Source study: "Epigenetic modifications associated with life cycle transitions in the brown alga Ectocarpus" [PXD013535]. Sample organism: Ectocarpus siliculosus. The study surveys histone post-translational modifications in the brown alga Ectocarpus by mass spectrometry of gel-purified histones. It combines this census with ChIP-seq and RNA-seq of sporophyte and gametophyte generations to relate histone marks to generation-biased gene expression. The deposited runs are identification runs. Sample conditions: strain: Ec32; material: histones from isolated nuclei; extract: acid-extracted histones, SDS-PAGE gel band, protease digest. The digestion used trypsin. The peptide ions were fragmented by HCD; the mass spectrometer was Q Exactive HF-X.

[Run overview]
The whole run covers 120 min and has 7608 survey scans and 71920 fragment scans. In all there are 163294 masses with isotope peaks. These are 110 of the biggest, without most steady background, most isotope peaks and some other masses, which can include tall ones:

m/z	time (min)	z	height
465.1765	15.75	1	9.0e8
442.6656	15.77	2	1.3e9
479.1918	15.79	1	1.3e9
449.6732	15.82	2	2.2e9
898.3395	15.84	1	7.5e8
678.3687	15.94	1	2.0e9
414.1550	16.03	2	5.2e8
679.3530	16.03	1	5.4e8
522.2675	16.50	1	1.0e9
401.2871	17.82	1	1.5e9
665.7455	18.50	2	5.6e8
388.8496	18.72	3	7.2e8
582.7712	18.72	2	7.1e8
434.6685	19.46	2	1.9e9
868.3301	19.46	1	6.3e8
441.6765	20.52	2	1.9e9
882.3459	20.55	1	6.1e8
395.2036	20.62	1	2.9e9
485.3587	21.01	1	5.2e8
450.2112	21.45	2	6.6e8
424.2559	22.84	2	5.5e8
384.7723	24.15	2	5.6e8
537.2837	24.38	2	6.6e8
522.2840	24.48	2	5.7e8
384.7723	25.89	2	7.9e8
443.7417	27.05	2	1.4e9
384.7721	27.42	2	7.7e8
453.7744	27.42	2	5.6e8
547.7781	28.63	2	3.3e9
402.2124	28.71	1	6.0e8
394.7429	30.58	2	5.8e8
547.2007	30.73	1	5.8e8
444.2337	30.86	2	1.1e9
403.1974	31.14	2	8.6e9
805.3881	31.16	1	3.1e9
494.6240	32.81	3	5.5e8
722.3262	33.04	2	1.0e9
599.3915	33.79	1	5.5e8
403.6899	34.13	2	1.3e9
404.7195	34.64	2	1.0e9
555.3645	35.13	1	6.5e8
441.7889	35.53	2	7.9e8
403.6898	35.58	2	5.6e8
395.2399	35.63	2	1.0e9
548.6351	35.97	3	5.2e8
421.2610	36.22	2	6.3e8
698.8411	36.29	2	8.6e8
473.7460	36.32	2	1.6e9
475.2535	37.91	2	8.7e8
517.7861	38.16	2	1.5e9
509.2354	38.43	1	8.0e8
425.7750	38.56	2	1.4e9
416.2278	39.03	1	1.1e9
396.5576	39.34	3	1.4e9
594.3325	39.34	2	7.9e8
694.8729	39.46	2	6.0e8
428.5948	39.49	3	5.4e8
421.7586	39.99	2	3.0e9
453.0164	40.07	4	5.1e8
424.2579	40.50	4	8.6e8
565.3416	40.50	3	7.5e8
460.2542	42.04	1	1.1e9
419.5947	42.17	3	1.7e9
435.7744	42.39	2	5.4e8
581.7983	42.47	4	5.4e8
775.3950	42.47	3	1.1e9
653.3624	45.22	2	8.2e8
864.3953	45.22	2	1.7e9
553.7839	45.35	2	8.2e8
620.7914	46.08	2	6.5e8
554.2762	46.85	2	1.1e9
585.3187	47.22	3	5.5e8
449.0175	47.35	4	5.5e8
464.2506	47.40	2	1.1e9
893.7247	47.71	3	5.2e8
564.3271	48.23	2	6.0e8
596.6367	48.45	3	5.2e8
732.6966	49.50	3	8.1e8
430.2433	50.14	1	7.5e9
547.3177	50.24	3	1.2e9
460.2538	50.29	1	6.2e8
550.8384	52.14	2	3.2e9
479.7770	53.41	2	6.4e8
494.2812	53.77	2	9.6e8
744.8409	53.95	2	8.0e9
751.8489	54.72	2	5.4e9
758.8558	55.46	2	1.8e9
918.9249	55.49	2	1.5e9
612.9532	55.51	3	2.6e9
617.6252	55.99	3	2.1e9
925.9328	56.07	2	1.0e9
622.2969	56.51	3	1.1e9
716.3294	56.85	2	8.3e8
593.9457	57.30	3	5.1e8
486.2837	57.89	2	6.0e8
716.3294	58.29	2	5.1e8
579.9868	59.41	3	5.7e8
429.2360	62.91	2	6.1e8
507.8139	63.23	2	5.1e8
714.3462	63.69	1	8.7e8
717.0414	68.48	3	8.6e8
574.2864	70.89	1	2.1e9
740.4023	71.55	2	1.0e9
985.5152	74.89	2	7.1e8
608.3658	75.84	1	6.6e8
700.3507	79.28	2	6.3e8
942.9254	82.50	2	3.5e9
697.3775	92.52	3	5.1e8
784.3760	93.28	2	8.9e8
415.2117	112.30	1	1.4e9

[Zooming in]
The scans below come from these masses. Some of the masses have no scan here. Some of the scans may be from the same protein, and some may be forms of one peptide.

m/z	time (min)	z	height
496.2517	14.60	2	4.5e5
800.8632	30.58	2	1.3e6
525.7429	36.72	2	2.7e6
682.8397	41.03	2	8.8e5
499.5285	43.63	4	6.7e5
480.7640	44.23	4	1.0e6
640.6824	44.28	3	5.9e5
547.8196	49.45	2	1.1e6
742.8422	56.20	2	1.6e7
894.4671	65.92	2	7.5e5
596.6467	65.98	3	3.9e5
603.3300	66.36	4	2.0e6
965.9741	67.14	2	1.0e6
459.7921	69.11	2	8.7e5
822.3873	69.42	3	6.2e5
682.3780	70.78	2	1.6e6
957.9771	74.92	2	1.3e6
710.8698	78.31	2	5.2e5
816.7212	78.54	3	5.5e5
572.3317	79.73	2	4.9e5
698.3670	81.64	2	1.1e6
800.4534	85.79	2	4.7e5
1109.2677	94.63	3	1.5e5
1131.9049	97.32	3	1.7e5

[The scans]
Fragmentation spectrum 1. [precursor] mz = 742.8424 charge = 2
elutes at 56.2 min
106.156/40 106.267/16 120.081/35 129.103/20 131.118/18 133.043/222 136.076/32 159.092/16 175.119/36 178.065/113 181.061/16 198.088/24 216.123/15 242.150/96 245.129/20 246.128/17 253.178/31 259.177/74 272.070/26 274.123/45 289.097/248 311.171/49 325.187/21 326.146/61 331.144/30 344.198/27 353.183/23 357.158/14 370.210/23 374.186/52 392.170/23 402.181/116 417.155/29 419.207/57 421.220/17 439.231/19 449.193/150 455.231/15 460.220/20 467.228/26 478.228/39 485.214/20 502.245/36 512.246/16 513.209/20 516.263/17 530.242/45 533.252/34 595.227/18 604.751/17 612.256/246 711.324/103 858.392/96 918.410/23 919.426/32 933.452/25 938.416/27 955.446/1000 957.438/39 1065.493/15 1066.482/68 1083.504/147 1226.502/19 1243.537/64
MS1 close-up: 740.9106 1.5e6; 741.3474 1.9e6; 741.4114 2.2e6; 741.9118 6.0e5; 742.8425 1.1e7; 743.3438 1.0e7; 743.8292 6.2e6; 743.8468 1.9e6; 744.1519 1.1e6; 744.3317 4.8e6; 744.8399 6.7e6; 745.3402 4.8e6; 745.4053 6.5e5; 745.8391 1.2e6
Peak identities: none made
Best candidate: unidentified

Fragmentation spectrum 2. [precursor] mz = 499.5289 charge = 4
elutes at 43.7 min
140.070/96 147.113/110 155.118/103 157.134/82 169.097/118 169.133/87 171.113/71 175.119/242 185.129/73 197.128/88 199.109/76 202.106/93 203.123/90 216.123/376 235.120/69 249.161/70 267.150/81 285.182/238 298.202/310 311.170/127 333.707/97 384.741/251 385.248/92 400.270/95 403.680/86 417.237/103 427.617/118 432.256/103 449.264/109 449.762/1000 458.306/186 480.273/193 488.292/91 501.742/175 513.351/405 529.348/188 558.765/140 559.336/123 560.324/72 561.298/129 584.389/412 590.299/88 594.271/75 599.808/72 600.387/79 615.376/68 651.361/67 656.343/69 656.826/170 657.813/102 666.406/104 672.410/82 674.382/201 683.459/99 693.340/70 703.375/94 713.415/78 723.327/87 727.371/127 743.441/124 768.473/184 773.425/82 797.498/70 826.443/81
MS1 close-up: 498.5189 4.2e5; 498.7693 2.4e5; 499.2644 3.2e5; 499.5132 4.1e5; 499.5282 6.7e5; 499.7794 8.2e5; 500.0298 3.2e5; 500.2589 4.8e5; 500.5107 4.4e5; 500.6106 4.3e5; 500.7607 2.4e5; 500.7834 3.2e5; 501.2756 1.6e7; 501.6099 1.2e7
Peak identities:
| m/z | ion |
|---|---|
| 147.113 | y1 +K |
| 400.270 | y3 +RP |
| 513.351 | y4 +I |
| 584.389 | y5 +A |
| 683.459 | y6 +V |
| 797.498 | y7 +N |
| 197.128 | b2 +VP |
| 501.742 | b9++ |
| 599.808 | b11++ +PV |
| 656.826 | b12++ +N |
| 169.133 | a2 |
Best candidate: VPHFDAHPTPVNVAIRPK, probability 0.90

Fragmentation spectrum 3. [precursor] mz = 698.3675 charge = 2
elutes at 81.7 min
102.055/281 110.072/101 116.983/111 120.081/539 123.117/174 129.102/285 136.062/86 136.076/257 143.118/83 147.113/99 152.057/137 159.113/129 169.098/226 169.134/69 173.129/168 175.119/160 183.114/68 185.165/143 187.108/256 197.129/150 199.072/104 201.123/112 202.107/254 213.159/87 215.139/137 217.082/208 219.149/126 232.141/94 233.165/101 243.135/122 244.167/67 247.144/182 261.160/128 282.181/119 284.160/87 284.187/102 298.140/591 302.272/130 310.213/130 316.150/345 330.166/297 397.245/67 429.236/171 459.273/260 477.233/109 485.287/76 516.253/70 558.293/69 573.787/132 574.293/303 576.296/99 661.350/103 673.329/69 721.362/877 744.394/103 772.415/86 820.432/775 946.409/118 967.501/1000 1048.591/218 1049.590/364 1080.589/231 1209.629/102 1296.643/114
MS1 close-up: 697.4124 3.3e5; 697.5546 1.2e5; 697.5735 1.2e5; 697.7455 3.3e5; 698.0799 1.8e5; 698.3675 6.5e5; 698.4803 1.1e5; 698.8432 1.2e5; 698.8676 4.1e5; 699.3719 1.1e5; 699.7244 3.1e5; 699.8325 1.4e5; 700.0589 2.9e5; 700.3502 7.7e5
Peak identities:
| m/z | ion |
|---|---|
| 175.119 | y1 +R |
| 232.141 | y2 +G |
| 459.273 | y4 +NL |
| 574.293 | y5 +D |
| 721.362 | y6 +F |
| 820.432 | y7 +V |
| 967.501 | y8 +F |
| 1080.589 | y9 +L |
| 1209.629 | y10 +E |
| 187.108 | b2 +VS |
| 316.150 | b3 +E |
| 429.236 | b4 +L |
| 576.296 | b5 +F |
| 169.098 | b2-H2O |
| 298.140 | b3-H2O |
| 558.293 | b5-H2O |
| 159.113 | a2 |
| 199.072 | int. SE-H2O |
| 215.139 | int. EL-CO |
| 217.082 | int. SE |
| 219.149 | int. FV-CO |
| 233.165 | int. LF-CO |
| 243.135 | int. EL |
| 247.144 | int. FV |
| 261.160 | int. LF |
| 330.166 | int. SEL |
| 477.233 | int. SELF |
| 102.055 | imm. E |
| 120.081 | imm. F |
Best candidate: VSELFVFDNLGR, probability 0.99

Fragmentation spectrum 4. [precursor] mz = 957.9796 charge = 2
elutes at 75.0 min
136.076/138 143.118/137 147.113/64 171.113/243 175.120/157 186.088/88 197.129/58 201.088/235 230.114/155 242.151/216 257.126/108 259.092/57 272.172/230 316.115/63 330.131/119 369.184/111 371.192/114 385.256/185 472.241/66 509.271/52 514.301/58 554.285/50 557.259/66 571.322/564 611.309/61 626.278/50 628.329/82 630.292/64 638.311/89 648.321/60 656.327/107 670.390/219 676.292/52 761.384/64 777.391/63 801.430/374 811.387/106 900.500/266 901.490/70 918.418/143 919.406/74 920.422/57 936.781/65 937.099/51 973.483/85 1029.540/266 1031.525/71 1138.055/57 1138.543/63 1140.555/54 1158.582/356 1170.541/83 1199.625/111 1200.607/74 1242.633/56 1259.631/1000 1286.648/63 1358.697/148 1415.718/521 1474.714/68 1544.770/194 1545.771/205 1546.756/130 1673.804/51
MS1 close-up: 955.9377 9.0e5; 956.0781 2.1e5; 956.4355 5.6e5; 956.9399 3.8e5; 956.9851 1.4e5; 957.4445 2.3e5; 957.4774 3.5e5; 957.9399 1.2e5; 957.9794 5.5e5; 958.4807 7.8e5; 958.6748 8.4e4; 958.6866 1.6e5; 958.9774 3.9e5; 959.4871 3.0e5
Peak identities:
| m/z | ion |
|---|---|
| 175.120 | y1 +R |
| 272.172 | y2 +P |
| 385.256 | y3 +L |
| 514.301 | y4 +E |
| 571.322 | y5 +G |
| 670.390 | y6 +V |
| 801.430 | y7 +M |
| 900.500 | y8 +V |
| 1029.540 | y9 +E |
| 1158.582 | y10 +E |
| 1259.631 | y11 +T |
| 1358.697 | y12 +V |
| 1415.718 | y13 +G |
| 1544.770 | y14 +E |
| 1673.804 | y15 +E |
| 171.113 | b2 +GL |
| 242.151 | b3 +A |
| 371.192 | b4 +E |
| 557.259 | b6 +EG |
| 656.327 | b7 +V |
| 638.311 | b7-H2O |
| 143.118 | a2 |
| 628.329 | a7 |
| 201.088 | int. AE |
| 259.092 | int. EE |
| 316.115 | int. EEG |
| 330.131 | int. AEE |
| 1545.771 | y14 13C |
Best candidate: GLAEEGVTEEVMVGELPR, probability 0.99

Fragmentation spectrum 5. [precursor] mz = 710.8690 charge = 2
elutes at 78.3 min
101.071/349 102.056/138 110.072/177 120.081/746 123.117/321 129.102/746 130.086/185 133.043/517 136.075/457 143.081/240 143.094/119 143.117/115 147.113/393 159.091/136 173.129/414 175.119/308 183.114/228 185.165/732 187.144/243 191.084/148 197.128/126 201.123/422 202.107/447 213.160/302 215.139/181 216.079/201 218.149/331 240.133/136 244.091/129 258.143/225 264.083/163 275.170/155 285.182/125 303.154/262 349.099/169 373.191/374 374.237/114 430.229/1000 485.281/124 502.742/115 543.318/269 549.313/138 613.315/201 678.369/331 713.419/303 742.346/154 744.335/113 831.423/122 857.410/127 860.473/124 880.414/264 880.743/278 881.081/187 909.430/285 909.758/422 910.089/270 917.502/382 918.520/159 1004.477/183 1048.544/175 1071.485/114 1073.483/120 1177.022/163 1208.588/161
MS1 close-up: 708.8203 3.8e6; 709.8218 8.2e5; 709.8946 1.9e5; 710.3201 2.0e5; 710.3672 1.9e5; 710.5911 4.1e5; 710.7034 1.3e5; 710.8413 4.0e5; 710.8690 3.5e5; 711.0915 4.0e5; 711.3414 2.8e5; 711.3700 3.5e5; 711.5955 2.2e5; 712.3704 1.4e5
Peak identities:
| m/z | ion |
|---|---|
| 147.113 | y1 +K |
| 218.149 | y2 +A |
| 430.229 | y4 +PD |
| 543.318 | y5 +L |
| 713.419 | y7 +GI |
| 917.502 | y9 +GF |
| 1048.544 | y10 +M |
| 1208.588 | y11 +C(+57.02) |
| 213.160 | b2 +LV |
| 373.191 | b3 +C(+57.02) |
| 129.102 | y1-H2O |
| 130.086 | y1-NH3 |
| 201.123 | y2-NH3 |
| 185.165 | a2 |
| 349.099 | int. C(+57.02)MG |
| 120.081 | imm. F |
| 133.043 | imm. C(cam) |
Best candidate: LVC(+57.02)MGFGILPDAK, probability 0.99

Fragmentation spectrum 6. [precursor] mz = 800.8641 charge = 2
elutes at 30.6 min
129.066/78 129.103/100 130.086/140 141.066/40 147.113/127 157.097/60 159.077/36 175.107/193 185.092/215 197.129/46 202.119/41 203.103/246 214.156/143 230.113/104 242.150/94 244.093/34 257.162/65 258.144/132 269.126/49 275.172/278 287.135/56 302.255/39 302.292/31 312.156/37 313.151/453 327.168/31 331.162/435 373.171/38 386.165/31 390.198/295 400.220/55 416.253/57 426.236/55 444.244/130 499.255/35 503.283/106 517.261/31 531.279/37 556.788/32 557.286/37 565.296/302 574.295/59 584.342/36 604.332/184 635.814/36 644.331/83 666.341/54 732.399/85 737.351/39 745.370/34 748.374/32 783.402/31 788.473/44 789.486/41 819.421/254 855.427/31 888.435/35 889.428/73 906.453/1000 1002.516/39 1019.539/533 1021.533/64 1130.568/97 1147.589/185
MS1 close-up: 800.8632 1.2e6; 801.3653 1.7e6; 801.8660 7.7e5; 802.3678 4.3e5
Peak identities: none made
Best candidate: unassigned

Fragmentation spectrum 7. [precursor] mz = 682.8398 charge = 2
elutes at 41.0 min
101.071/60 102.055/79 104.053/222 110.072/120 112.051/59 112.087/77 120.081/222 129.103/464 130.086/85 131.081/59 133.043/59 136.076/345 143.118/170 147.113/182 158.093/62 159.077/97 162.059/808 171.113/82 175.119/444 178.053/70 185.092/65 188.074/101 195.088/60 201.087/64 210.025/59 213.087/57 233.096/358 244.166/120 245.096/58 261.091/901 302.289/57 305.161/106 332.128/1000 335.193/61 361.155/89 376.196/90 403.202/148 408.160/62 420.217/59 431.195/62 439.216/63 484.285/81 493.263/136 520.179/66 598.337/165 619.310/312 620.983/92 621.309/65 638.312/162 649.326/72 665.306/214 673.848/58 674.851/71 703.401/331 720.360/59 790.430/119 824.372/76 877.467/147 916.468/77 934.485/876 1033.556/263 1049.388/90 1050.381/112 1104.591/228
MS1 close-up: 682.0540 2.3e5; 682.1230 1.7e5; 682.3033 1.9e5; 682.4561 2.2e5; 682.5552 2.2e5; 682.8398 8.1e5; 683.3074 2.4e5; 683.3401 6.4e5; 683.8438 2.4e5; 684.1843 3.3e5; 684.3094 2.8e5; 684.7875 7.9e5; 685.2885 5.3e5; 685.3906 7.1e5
Peak identities:
| m/z | ion |
|---|---|
| 147.113 | y1 +K |
| 335.193 | y3 +TS |
| 493.263 | y5 +GT |
| 703.401 | y7 +PL |
| 790.430 | y8 +S |
| 877.467 | y9 +S |
| 934.485 | y10 +G |
| 1033.556 | y11 +V |
| 1104.591 | y12 +A |
| 261.091 | b2 +ME |
| 332.128 | b3 +A |
| 431.195 | b4 +V |
| 129.103 | y1-H2O |
| 130.086 | y1-NH3 |
| 916.468 | y10-H2O |
| 233.096 | a2 |
| 403.202 | a4 |
| 131.081 | int. GT-CO |
| 143.118 | int. AV-CO |
| 159.077 | int. GT |
| 171.113 | int. AV |
| 185.092 | int. SP |
| 201.087 | int. EA |
| 102.055 | imm. E |
| 104.053 | imm. M |
Best candidate: MEAVGSSPLGTTSK, probability 0.99

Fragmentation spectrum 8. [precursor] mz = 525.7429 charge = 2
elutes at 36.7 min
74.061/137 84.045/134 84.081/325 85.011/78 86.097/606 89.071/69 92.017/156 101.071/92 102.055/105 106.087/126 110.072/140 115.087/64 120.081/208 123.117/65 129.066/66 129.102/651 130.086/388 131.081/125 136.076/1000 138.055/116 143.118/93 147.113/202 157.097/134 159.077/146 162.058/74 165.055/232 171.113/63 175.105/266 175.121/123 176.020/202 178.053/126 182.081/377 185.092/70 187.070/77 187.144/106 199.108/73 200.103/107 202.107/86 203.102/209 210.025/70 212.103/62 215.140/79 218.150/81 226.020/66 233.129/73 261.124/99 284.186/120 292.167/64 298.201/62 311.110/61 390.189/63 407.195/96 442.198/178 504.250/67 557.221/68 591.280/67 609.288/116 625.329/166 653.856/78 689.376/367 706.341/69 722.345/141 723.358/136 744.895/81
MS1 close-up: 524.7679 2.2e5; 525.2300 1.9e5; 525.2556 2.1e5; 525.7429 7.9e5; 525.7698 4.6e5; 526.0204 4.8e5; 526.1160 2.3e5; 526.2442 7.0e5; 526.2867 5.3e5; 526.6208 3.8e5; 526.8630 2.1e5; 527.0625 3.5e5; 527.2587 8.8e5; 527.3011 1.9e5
Peak identities:
| m/z | ion |
|---|---|
| 182.081 | y1 +Y |
| 442.198 | y3 +PY |
| 557.221 | y4 +D |
| 203.102 | b2 +TT |
| 609.288 | b5 +YKD |
| 706.341 | b6 +P |
| 185.092 | b2-H2O |
| 591.280 | b5-H2O |
| 74.061 | a1 |
| 175.105 | a2 |
| 407.195 | int. YKD |
| 84.081 | imm. K-NH3 |
| 136.076 | imm. Y |
Best candidate: TTYKDPYY, probability 0.99

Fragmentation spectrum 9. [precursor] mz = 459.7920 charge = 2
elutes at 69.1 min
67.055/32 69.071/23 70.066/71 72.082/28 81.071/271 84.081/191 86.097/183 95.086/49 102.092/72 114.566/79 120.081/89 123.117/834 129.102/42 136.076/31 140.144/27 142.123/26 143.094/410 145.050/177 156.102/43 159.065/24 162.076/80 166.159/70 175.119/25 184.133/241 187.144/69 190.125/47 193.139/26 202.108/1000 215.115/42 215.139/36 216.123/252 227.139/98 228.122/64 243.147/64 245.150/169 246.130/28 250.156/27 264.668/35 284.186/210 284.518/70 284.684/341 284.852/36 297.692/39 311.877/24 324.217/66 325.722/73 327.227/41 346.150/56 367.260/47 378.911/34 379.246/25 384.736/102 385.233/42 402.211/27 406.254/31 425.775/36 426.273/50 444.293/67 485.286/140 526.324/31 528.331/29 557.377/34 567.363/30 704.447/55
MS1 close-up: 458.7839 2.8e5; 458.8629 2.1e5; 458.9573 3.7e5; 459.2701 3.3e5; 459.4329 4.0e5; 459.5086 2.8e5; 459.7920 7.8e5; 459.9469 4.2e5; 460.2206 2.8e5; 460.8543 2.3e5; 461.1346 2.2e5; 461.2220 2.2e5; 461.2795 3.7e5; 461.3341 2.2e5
Peak identities:
| m/z | ion |
|---|---|
| 175.119 | y1 +R |
| 444.293 | y4 +GVI |
| 557.377 | y5 +L |
| 704.447 | y6 +F |
| 215.139 | b2 +IT |
| 187.144 | a2 |
| 72.082 | imm. V |
| 86.097 | imm. L/I |
| 120.081 | imm. F |
Best candidate: ITFLGVIR, probability 0.90

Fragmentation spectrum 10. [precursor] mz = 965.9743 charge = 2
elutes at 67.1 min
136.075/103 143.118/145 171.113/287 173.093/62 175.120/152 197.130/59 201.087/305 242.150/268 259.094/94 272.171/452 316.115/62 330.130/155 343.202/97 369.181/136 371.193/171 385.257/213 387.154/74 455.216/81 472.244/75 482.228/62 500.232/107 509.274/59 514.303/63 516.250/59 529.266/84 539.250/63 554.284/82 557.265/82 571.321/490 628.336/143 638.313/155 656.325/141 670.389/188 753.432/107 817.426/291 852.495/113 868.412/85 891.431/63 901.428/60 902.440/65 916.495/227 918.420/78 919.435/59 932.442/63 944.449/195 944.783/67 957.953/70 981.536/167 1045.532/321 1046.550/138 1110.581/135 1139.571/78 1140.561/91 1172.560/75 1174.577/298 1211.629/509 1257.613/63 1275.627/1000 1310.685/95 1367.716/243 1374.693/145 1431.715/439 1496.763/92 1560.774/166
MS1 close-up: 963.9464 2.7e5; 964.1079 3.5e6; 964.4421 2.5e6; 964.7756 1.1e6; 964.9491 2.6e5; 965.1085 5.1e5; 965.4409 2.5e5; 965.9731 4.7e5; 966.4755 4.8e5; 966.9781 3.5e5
Relative to scan 4, the neutral mass is about 15.99 Da heavier. The peaks in common include scan 4's b4, b7, y1, y2, y3, y4, y5 and y6. Shifted by that mass: that scan's y7 to 817.426, y8 to 916.495, y9 to 1045.532, y10 to 1174.577, y11 to 1275.627.
Peak identities:
| m/z | ion |
|---|---|
| 175.120 | y1 +R |
| 272.171 | y2 +P |
| 385.257 | y3 +L |
| 514.303 | y4 +E |
| 571.321 | y5 +G |
| 670.389 | y6 +V |
| 817.426 | y7 +M(+15.99) |
| 916.495 | y8 +V |
| 1045.532 | y9 +E |
| 1174.577 | y10 +E |
| 1275.627 | y11 +T |
| 638.313 | y11++ |
| 1374.693 | y12 +V |
| 1431.715 | y13 +G |
| 1560.774 | y14 +E |
| 171.113 | b2 +GL |
| 242.150 | b3 +A |
| 371.193 | b4 +E |
| 500.232 | b5 +E |
| 656.325 | b7 +GV |
| 852.495 | y8-CH4SO |
| 981.536 | y9-CH4SO |
| 1110.581 | y10-CH4SO |
| 1211.629 | y11-CH4SO |
| 1257.613 | y11-H2O |
| 1367.716 | y13-CH4SO |
| 1496.763 | y14-CH4SO |
| 482.228 | b5-H2O |
| 539.250 | b6-H2O |
| 868.412 | b9-H2O |
| 143.118 | a2 |
| 472.244 | a5 |
| 628.336 | a7 |
| 173.093 | int. AE-CO |
| 201.087 | int. AE |
| 259.094 | int. EE |
| 316.115 | int. EEG |
| 330.130 | int. AEE |
| 387.154 | int. AEEG |
Best candidate: GLAEEGVTEEVM(+15.99)VGELPR, probability 0.99

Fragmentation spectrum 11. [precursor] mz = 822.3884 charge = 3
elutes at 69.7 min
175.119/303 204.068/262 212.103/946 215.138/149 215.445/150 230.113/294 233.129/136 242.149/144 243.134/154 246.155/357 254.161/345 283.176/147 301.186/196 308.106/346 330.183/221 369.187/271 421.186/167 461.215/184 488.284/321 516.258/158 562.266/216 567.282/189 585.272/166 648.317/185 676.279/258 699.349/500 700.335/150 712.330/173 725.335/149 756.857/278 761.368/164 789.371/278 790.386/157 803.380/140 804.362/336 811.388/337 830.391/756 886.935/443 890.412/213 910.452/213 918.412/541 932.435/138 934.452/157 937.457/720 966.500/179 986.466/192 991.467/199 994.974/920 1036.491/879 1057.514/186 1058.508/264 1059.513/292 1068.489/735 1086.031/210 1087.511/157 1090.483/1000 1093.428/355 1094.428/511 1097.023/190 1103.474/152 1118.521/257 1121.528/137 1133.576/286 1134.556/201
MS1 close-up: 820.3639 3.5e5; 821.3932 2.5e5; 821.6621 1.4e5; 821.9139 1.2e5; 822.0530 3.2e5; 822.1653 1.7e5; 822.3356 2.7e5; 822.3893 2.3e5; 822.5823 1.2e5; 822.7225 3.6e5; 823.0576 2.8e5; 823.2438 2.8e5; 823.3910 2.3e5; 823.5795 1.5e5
Peak identities:
| m/z | ion |
|---|---|
| 175.119 | y1 +R |
| 246.155 | y2 +A |
| 488.284 | y4 +IE |
| 699.349 | y12++ |
| 756.857 | y13++ +D |
| 830.391 | y14++ +F |
| 886.935 | y15++ +I |
| 937.457 | y16++ +T |
| 994.974 | y17++ +D |
| 1068.489 | y18++ +M(+15.99) |
| 230.113 | b3 +GTA |
| 986.466 | y17-NH3++ |
| 1036.491 | y18-CH4SO++ |
| 212.103 | b3-H2O |
| 215.138 | int. TI |
| 243.134 | int. IE |
| 254.161 | int. RP |
Best candidate: GTAVM(+15.99)DTIFDSYRPYAGDIEAR at M+1, probability 0.99

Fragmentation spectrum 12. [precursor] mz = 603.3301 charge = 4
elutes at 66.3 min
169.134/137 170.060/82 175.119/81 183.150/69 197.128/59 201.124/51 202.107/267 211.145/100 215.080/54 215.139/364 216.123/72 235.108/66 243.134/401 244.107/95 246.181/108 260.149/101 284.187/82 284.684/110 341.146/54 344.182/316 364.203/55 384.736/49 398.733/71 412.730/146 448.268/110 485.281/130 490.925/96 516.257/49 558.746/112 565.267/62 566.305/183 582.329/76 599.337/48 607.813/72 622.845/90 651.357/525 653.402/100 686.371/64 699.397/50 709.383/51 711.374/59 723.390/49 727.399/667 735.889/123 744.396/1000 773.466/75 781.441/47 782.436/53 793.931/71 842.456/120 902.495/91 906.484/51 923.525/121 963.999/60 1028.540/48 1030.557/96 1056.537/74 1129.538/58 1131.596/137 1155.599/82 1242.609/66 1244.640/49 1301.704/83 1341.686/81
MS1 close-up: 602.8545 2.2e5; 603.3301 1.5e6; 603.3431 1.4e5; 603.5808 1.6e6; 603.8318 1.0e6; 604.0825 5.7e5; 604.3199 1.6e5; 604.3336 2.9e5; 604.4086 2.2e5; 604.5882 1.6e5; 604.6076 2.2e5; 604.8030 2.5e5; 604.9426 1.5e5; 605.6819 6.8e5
Peak identities: none made
Best candidate: none found

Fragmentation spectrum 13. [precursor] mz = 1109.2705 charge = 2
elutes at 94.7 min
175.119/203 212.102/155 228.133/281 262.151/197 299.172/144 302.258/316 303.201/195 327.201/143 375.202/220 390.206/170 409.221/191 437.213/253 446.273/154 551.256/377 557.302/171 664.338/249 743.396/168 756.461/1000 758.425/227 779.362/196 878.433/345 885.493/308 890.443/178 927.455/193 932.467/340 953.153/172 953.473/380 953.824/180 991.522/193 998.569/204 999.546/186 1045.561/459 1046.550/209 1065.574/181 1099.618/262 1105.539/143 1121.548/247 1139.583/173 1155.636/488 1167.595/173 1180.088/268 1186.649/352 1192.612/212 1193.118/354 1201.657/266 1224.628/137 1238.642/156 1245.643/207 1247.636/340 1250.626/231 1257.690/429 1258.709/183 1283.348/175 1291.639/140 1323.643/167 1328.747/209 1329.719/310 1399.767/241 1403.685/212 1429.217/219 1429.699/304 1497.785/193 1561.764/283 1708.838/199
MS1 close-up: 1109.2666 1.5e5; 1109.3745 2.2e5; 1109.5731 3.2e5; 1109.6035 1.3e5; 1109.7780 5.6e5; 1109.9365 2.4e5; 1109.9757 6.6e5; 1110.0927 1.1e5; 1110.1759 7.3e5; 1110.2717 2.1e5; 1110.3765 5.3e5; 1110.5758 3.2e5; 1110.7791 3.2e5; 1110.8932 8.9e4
Peak identities: none made
Best candidate: not identified

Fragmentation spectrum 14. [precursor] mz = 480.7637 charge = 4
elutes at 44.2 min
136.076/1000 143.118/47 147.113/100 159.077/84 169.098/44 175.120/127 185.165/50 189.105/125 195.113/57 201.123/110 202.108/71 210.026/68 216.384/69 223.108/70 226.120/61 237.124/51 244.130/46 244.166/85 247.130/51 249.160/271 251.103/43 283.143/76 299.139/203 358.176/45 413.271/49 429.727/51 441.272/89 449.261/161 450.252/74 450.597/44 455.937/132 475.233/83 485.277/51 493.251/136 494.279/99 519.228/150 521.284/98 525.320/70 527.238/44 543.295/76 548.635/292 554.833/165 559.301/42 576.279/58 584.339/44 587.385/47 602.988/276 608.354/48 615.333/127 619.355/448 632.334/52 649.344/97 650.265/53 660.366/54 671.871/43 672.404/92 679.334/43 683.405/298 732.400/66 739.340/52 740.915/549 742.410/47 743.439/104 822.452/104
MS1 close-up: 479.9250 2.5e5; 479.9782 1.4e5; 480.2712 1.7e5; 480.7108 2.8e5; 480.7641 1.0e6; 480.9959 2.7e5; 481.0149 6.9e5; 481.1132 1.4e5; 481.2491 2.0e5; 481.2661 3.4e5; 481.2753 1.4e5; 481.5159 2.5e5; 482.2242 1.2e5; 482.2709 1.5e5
Peak identities:
| m/z | ion |
|---|---|
| 525.320 | y5 |
| 441.272 | y8++ +VTR |
| 554.833 | y10++ +NI |
| 619.355 | y11++ +E |
| 683.405 | y12++ +K |
| 455.937 | y12+++ |
| 740.915 | y13++ +D |
| 494.279 | y13+++ |
| 822.452 | y14++ +Y |
| 548.635 | y14+++ |
| 602.988 | y15+++ +Y |
| 732.400 | y13-NH3++ |
| 249.160 | a2 |
| 195.113 | int. PP |
| 201.123 | int. VT |
| 244.130 | int. DK |
| 136.076 | imm. Y |
Best candidate: IYYDKENIVTRPPRVG, probability 0.99

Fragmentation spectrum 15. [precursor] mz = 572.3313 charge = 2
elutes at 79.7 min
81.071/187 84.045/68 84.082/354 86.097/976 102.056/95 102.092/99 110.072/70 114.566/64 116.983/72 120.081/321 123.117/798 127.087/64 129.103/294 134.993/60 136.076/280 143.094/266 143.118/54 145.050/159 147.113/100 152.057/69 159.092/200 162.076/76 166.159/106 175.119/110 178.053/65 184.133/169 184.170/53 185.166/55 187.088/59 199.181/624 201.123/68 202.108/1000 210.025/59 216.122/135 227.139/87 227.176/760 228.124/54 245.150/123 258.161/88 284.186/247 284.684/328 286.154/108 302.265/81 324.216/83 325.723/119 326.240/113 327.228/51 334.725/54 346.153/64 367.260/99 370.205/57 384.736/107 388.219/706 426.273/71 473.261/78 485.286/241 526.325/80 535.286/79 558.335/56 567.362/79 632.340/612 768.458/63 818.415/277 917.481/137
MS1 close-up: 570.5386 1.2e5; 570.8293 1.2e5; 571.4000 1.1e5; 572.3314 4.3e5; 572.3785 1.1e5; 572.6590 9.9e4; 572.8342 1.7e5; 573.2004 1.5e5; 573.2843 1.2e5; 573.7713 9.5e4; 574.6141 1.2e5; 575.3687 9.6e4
Peak identities:
| m/z | ion |
|---|---|
| 147.113 | y1 +K |
| 388.219 | y4 +PGS |
| 535.286 | y5 +F |
| 632.340 | y6 +P |
| 818.415 | y7 +W |
| 917.481 | y8 +V |
| 227.176 | b2 +IL |
| 326.240 | b3 +V |
| 129.103 | y1-H2O |
| 370.205 | y4-H2O |
| 199.181 | a2 |
| 258.161 | int. VW-CO |
| 286.154 | int. VW |
| 84.082 | imm. K-NH3 |
| 86.097 | imm. L/I |
| 120.081 | imm. F |
| 159.092 | imm. W |
Best candidate: ILVWPFPGSK, probability 0.99

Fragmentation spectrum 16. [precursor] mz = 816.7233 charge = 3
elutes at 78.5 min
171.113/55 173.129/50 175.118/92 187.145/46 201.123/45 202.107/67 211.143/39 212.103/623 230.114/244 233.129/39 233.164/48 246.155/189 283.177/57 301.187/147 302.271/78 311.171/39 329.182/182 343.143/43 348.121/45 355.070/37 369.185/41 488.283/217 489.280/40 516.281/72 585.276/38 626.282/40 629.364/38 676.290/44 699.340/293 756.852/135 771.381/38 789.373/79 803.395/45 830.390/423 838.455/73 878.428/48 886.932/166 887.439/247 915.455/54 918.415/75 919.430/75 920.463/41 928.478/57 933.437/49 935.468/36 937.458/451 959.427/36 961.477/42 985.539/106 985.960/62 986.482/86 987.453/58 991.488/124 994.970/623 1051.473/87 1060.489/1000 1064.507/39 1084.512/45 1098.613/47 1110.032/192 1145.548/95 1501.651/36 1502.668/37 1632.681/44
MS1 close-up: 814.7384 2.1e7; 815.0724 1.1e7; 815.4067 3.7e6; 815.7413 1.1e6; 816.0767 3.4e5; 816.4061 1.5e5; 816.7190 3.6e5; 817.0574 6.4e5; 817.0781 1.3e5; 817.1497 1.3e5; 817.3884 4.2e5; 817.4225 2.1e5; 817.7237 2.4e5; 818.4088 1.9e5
Peak identities:
| m/z | ion |
|---|---|
| 175.118 | y1 +R |
| 246.155 | y2 +A |
| 488.283 | y4 +IE |
| 991.488 | y9 |
| 699.340 | y12++ +SYR |
| 756.852 | y13++ +D |
| 830.390 | y14++ +F |
| 886.932 | y15++ +I |
| 937.458 | y16++ +T |
| 994.970 | y17++ +D |
| 1060.489 | y18++ +M |
| 1110.032 | y19++ +V |
| 1145.548 | y20++ +A |
| 230.114 | b3 +GTA |
| 329.182 | b4 +V |
| 676.290 | b7 +MDT |
| 789.373 | b8 +I |
| 1051.473 | b10 +FD |
| 878.428 | y15-NH3++ |
| 985.960 | y17-H2O++ |
| 212.103 | b3-H2O |
| 311.171 | b4-H2O |
| 771.381 | b8-H2O |
| 301.187 | a4 |
| 171.113 | int. AV |
| 348.121 | int. MDT |
| 887.439 | y15++ 13C |
Best candidate: GTAVMDTIFDSYRPYAGDIEAR, probability 0.99

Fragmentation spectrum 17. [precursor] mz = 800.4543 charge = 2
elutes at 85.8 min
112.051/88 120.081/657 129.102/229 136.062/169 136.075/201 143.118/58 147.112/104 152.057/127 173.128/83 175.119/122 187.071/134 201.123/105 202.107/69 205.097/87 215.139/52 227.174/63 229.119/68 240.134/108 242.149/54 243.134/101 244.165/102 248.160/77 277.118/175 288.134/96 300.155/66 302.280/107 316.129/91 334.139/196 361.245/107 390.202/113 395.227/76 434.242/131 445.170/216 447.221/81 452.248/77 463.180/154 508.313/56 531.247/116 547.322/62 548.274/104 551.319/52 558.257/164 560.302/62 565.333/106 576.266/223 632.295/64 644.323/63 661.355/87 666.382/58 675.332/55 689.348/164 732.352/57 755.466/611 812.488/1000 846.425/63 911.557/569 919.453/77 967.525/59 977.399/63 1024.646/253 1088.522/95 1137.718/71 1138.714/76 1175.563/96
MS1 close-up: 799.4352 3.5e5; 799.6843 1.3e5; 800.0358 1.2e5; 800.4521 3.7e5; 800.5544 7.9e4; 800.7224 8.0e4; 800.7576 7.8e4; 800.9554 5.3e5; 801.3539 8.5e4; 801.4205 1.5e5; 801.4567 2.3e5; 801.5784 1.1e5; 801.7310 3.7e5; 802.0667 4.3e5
Peak identities:
| m/z | ion |
|---|---|
| 147.112 | y1 +K |
| 248.160 | y2 +T |
| 361.245 | y3 +I |
| 755.466 | y7 |
| 812.488 | y8 +G |
| 911.557 | y9 +V |
| 1024.646 | y10 +L |
| 1137.718 | y11 +L |
| 187.071 | b2 +EG |
| 334.139 | b3 +F |
| 463.180 | b4 +E |
| 576.266 | b5 +L |
| 689.348 | b6 +L |
| 129.102 | y1-H2O |
| 316.129 | b3-H2O |
| 445.170 | b4-H2O |
| 558.257 | b5-H2O |
| 548.274 | a5 |
| 661.355 | a6 |
| 173.128 | int. TV-CO |
| 201.123 | int. TV |
| 205.097 | int. GF |
| 215.139 | int. IT |
| 227.174 | int. LL |
| 243.134 | int. EL |
| 277.118 | int. FE |
| 390.202 | int. FEL |
| 395.227 | int. PPTV |
| 447.221 | int. GFEL |
| 508.313 | int. PPTVI |
| 120.081 | imm. F |
| 1138.714 | y11 13C |
Best candidate: EGFELLVGPPTVITK, probability 0.99

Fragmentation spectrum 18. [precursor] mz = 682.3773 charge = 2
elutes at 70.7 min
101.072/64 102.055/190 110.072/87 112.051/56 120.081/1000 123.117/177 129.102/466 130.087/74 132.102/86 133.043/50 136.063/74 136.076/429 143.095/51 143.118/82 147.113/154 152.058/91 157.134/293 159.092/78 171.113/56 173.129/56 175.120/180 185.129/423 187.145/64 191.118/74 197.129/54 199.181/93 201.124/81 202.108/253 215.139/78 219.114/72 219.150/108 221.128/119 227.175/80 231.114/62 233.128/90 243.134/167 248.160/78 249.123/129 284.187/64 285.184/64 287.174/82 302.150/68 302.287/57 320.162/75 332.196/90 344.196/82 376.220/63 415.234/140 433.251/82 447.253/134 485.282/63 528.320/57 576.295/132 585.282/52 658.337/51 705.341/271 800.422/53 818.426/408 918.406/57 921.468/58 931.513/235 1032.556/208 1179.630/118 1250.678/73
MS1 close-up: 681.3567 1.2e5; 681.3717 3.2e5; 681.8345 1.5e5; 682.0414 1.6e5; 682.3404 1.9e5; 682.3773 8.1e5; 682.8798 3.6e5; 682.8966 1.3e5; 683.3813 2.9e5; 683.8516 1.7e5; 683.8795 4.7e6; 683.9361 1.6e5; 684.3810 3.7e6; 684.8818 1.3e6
Peak identities:
| m/z | ion |
|---|---|
| 147.113 | y1 +K |
| 248.160 | y2 +T |
| 376.220 | y3 +Q |
| 447.253 | y4 +A |
| 576.295 | y5 +E |
| 705.341 | y6 +E |
| 818.426 | y7 +L |
| 931.513 | y8 +L |
| 1032.556 | y9 +T |
| 1179.630 | y10 +F |
| 1250.678 | y11 +A |
| 185.129 | b2 +IA |
| 332.196 | b3 +F |
| 433.251 | b4 +T |
| 129.102 | y1-H2O |
| 130.087 | y1-NH3 |
| 800.422 | y7-H2O |
| 415.234 | b4-H2O |
| 528.320 | b5-H2O |
| 157.134 | a2 |
| 187.145 | int. TL-CO |
| 191.118 | int. AF-CO |
| 197.129 | int. TL-H2O |
| 199.181 | int. LL-CO |
| 215.139 | int. TL |
| 219.114 | int. AF |
| 221.128 | int. FT-CO |
| 227.175 | int. LL |
| 231.114 | int. FT-H2O |
| 243.134 | int. LE |
| 249.123 | int. FT |
| 302.150 | int. AFT-H2O |
| 320.162 | int. AFT |
| 101.072 | imm. Q |
| 102.055 | imm. E |
| 120.081 | imm. F |
Best candidate: IAFTLLEEAQTK, probability 0.99

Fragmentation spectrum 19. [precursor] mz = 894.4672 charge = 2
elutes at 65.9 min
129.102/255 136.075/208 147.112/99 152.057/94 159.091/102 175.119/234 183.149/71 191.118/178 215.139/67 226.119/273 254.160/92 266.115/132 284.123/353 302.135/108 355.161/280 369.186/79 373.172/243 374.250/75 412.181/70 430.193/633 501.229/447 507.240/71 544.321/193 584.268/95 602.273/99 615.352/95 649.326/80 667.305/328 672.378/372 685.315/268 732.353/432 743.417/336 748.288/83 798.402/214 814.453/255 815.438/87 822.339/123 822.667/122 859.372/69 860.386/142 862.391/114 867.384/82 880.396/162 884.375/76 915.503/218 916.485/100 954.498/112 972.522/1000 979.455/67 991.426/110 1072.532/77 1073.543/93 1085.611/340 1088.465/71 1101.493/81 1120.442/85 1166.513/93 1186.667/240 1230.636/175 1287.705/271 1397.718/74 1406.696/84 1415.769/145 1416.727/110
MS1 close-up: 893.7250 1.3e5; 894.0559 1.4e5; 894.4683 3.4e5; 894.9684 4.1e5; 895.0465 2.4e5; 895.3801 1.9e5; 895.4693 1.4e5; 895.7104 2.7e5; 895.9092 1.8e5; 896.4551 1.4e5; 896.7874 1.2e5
Peak identities:
| m/z | ion |
|---|---|
| 175.119 | y1 +R |
| 544.321 | y6 |
| 615.352 | y7 +A |
| 672.378 | y8 +G |
| 743.417 | y9 +A |
| 814.453 | y10 +A |
| 915.503 | y11 +T |
| 972.522 | y12 +G |
| 1085.611 | y13 +L |
| 1186.667 | y14 +T |
| 1287.705 | y15 +T |
| 1415.769 | y17 +GA |
| 302.135 | b3 +(+42.01)-AST |
| 373.172 | b4 +A |
| 430.193 | b5 +G |
| 501.229 | b6 +A |
| 602.273 | b7 +T |
| 284.123 | b3-H2O |
| 355.161 | b4-H2O |
| 412.181 | b5-H2O |
| 584.268 | b7-H2O |
| 685.315 | b8-H2O |
| 798.402 | b9-H2O |
| 215.139 | int. TL |
Best candidate: (+42.01)-ASTAGATTLGTAAGAGGAALR, probability 0.99

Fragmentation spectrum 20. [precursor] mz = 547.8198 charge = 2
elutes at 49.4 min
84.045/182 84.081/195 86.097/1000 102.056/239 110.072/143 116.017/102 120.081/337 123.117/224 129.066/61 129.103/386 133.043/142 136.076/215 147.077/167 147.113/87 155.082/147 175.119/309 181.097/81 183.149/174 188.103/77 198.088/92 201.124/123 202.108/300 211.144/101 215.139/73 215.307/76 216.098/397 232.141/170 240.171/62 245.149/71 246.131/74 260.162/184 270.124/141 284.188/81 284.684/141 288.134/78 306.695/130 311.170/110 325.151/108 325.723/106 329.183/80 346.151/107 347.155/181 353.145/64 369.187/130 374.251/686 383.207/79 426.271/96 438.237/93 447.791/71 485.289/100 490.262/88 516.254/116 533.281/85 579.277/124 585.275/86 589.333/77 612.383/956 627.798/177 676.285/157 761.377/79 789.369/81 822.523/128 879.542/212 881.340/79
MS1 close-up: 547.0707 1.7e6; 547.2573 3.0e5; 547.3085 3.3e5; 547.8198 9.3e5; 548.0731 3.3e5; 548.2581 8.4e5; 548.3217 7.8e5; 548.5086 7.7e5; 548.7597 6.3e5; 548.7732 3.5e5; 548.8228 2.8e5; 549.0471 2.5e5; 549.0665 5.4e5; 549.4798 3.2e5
Peak identities:
| m/z | ion |
|---|---|
| 175.119 | y1 +R |
| 612.383 | y5 |
| 306.695 | y5++ |
| 822.523 | y7 +PI |
| 879.542 | y8 +G |
| 216.098 | b2 +TN |
| 198.088 | b2-H2O |
| 353.145 | b4-NH3 |
| 188.103 | a2 |
| 84.045 | imm. Q-NH3 |
| 86.097 | imm. L/I |
Best candidate: TNGPIPIQVR, probability 0.90

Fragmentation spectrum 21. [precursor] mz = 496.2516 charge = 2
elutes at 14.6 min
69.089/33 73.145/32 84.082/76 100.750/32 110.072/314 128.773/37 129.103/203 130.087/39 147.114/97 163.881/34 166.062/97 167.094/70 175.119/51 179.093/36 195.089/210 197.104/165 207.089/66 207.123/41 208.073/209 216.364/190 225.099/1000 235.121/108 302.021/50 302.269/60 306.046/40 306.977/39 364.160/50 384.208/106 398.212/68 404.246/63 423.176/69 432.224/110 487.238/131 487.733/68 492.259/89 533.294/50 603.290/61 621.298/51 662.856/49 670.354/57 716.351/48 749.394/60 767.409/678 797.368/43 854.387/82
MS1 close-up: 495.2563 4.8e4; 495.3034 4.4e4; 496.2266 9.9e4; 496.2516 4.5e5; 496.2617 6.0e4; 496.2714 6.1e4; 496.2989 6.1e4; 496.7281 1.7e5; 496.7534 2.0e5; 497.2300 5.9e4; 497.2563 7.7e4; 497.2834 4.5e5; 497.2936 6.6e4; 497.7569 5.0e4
Peak identities:
| m/z | ion |
|---|---|
| 147.114 | y1 +K |
| 533.294 | y4 +EKE |
| 670.354 | y5 +H |
| 767.409 | y6 +P |
| 384.208 | y6++ |
| 225.099 | b2 +SH |
| 716.351 | b6 |
| 129.103 | y1-H2O |
| 130.087 | y1-NH3 |
| 749.394 | y6-H2O |
| 207.089 | b2-H2O |
| 197.104 | a2 |
| 207.123 | int. HP-CO |
| 235.121 | int. HP |
| 364.160 | int. PHE |
| 492.259 | int. PHEK |
| 621.298 | int. PHEKE |
| 84.082 | imm. K-NH3 |
| 110.072 | imm. H |
Best candidate: SHPHEKEK, probability 0.95

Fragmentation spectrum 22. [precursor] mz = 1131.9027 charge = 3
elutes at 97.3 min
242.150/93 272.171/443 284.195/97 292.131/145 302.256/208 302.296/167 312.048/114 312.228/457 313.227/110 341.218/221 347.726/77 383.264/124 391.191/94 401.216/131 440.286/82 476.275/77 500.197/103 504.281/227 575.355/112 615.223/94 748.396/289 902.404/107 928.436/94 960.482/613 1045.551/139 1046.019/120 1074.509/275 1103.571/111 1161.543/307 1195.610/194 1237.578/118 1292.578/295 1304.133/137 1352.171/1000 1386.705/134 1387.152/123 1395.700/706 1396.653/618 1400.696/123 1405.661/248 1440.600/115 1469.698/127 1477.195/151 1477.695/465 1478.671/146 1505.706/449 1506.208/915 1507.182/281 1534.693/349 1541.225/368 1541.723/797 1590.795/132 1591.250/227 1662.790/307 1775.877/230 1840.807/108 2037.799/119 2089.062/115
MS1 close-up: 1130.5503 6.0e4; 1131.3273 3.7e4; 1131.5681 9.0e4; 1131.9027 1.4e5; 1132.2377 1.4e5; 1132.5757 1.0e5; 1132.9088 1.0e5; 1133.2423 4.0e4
Peak identities:
| m/z | ion |
|---|---|
| 272.171 | y2 +PR |
| 401.216 | y3 +E |
| 748.396 | y6 +TFV |
| 960.482 | y8 +PD |
| 1074.509 | y9 +N |
| 1161.543 | y10 +S |
| 1292.578 | y11 +M |
| 1405.661 | y12 +L |
| 1534.693 | y13 +E |
| 1662.790 | y14 +K |
| 1775.877 | y15 +I |
| 2089.062 | y18 +SLI |
| 1195.610 | y21++ +ADD |
| 1352.171 | y24++ +PSE |
| 1395.700 | y25++ +S |
| 1477.195 | y26++ +Y |
| 1505.706 | y27++ +G |
| 1541.225 | y28++ +A |
| 1590.795 | y29++ +V |
| 312.228 | b3 +VLV |
| 383.264 | b4 +A |
| 440.286 | b5 +G |
| 1387.152 | y25-NH3++ |
| 284.195 | int. LVA |
| 341.218 | int. LVAG |
| 500.197 | int. PSEAD |
| 615.223 | int. PSEADD |
| 1477.695 | y26++ 13C |
| 1506.208 | y27++ 13C |
| 1541.723 | y28++ 13C |
Best candidate: VLVAGYSPSEADDSLIIKELMSNPDTFVEPR at M+1, probability 0.99

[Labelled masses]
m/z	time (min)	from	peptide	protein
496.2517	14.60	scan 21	SHPHEKEK	Uncharacterized protein (D7G6N7)
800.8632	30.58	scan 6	no label	-
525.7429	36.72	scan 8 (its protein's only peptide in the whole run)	TTYKDPYY	WW domain-containing protein (D8LLG3) (rests on one peptide)
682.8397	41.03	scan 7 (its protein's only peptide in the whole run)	MEAVGSSPLGTTSK	Peptidyl-prolyl cis-trans isomerase (D8LJN2) (rests on one peptide)
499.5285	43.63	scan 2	VPHFDAHPTPVNVAIRPK	UBL3-like ubiquitin domain-containing protein (D7G185)
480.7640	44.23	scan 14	IYYDKENIVTRPPRVG	Uncharacterized protein (D7G6N7)
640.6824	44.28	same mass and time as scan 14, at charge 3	IYYDKENIVTRPPRVG	Uncharacterized protein (D7G6N7)
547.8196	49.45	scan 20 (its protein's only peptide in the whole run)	TNGPIPIQVR	Uncharacterized protein (D7FP88) (rests on one peptide)
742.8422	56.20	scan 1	no label	-
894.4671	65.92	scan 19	(+42.01)-ASTAGATTLGTAAGAGGAALR	UBL3-like ubiquitin domain-containing protein (D7G185)
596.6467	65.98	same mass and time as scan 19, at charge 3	(+42.01)-ASTAGATTLGTAAGAGGAALR	UBL3-like ubiquitin domain-containing protein (D7G185)
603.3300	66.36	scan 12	no label	-
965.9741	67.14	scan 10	GLAEEGVTEEVM(+15.99)VGELPR	Uncharacterized protein (D7G6N7)
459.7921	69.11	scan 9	ITFLGVIR	SNR6
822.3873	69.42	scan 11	GTAVM(+15.99)DTIFDSYRPYAGDIEAR at M+1	PBipA
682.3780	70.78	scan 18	IAFTLLEEAQTK	SNR6
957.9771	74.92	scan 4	GLAEEGVTEEVMVGELPR	Uncharacterized protein (D7G6N7)
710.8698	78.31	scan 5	LVC(+57.02)MGFGILPDAK	UBL3-like ubiquitin domain-containing protein (D7G185)
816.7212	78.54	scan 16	GTAVMDTIFDSYRPYAGDIEAR	PBipA
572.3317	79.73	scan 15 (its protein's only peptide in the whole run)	ILVWPFPGSK	Uncharacterized protein (D8LH24) (rests on one peptide)
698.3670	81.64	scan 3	VSELFVFDNLGR	PBipA
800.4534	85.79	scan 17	EGFELLVGPPTVITK	PBipA
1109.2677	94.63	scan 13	no label	-
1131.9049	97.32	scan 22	VLVAGYSPSEADDSLIIKELMSNPDTFVEPR at M+1	SNR6

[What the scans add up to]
- Scans 2, 5 and 19: 3 peptides of UBL3-like ubiquitin domain-containing protein (Esi_0441_0017, D7G185). These scans cover residues 2-22, 71-83 and 90-107 of its 137 residues.
- Scans 3, 11, 16 and 17: 3 peptides of PBipA, plastid GTPase BipA/TypA (PBipA, D7FV09). These scans cover residues 298-309, 423-437 and 512-533 of its 647 residues.
- Scans 4, 10, 14 and 21: 3 peptides of Uncharacterized protein (Esi_0079_0059, D7G6N7). These scans cover residues 44-69 and 130-145 of its 145 residues.
- Scans 9, 18 and 22: 3 peptides of Soluble NSF Attachment Protein (SNAP) Receptor (SNARE), Vesicle-associated membrane protein (SNR6, D8LQ56). These scans cover residues 5-12, 17-47 and 82-93 of its 225 residues.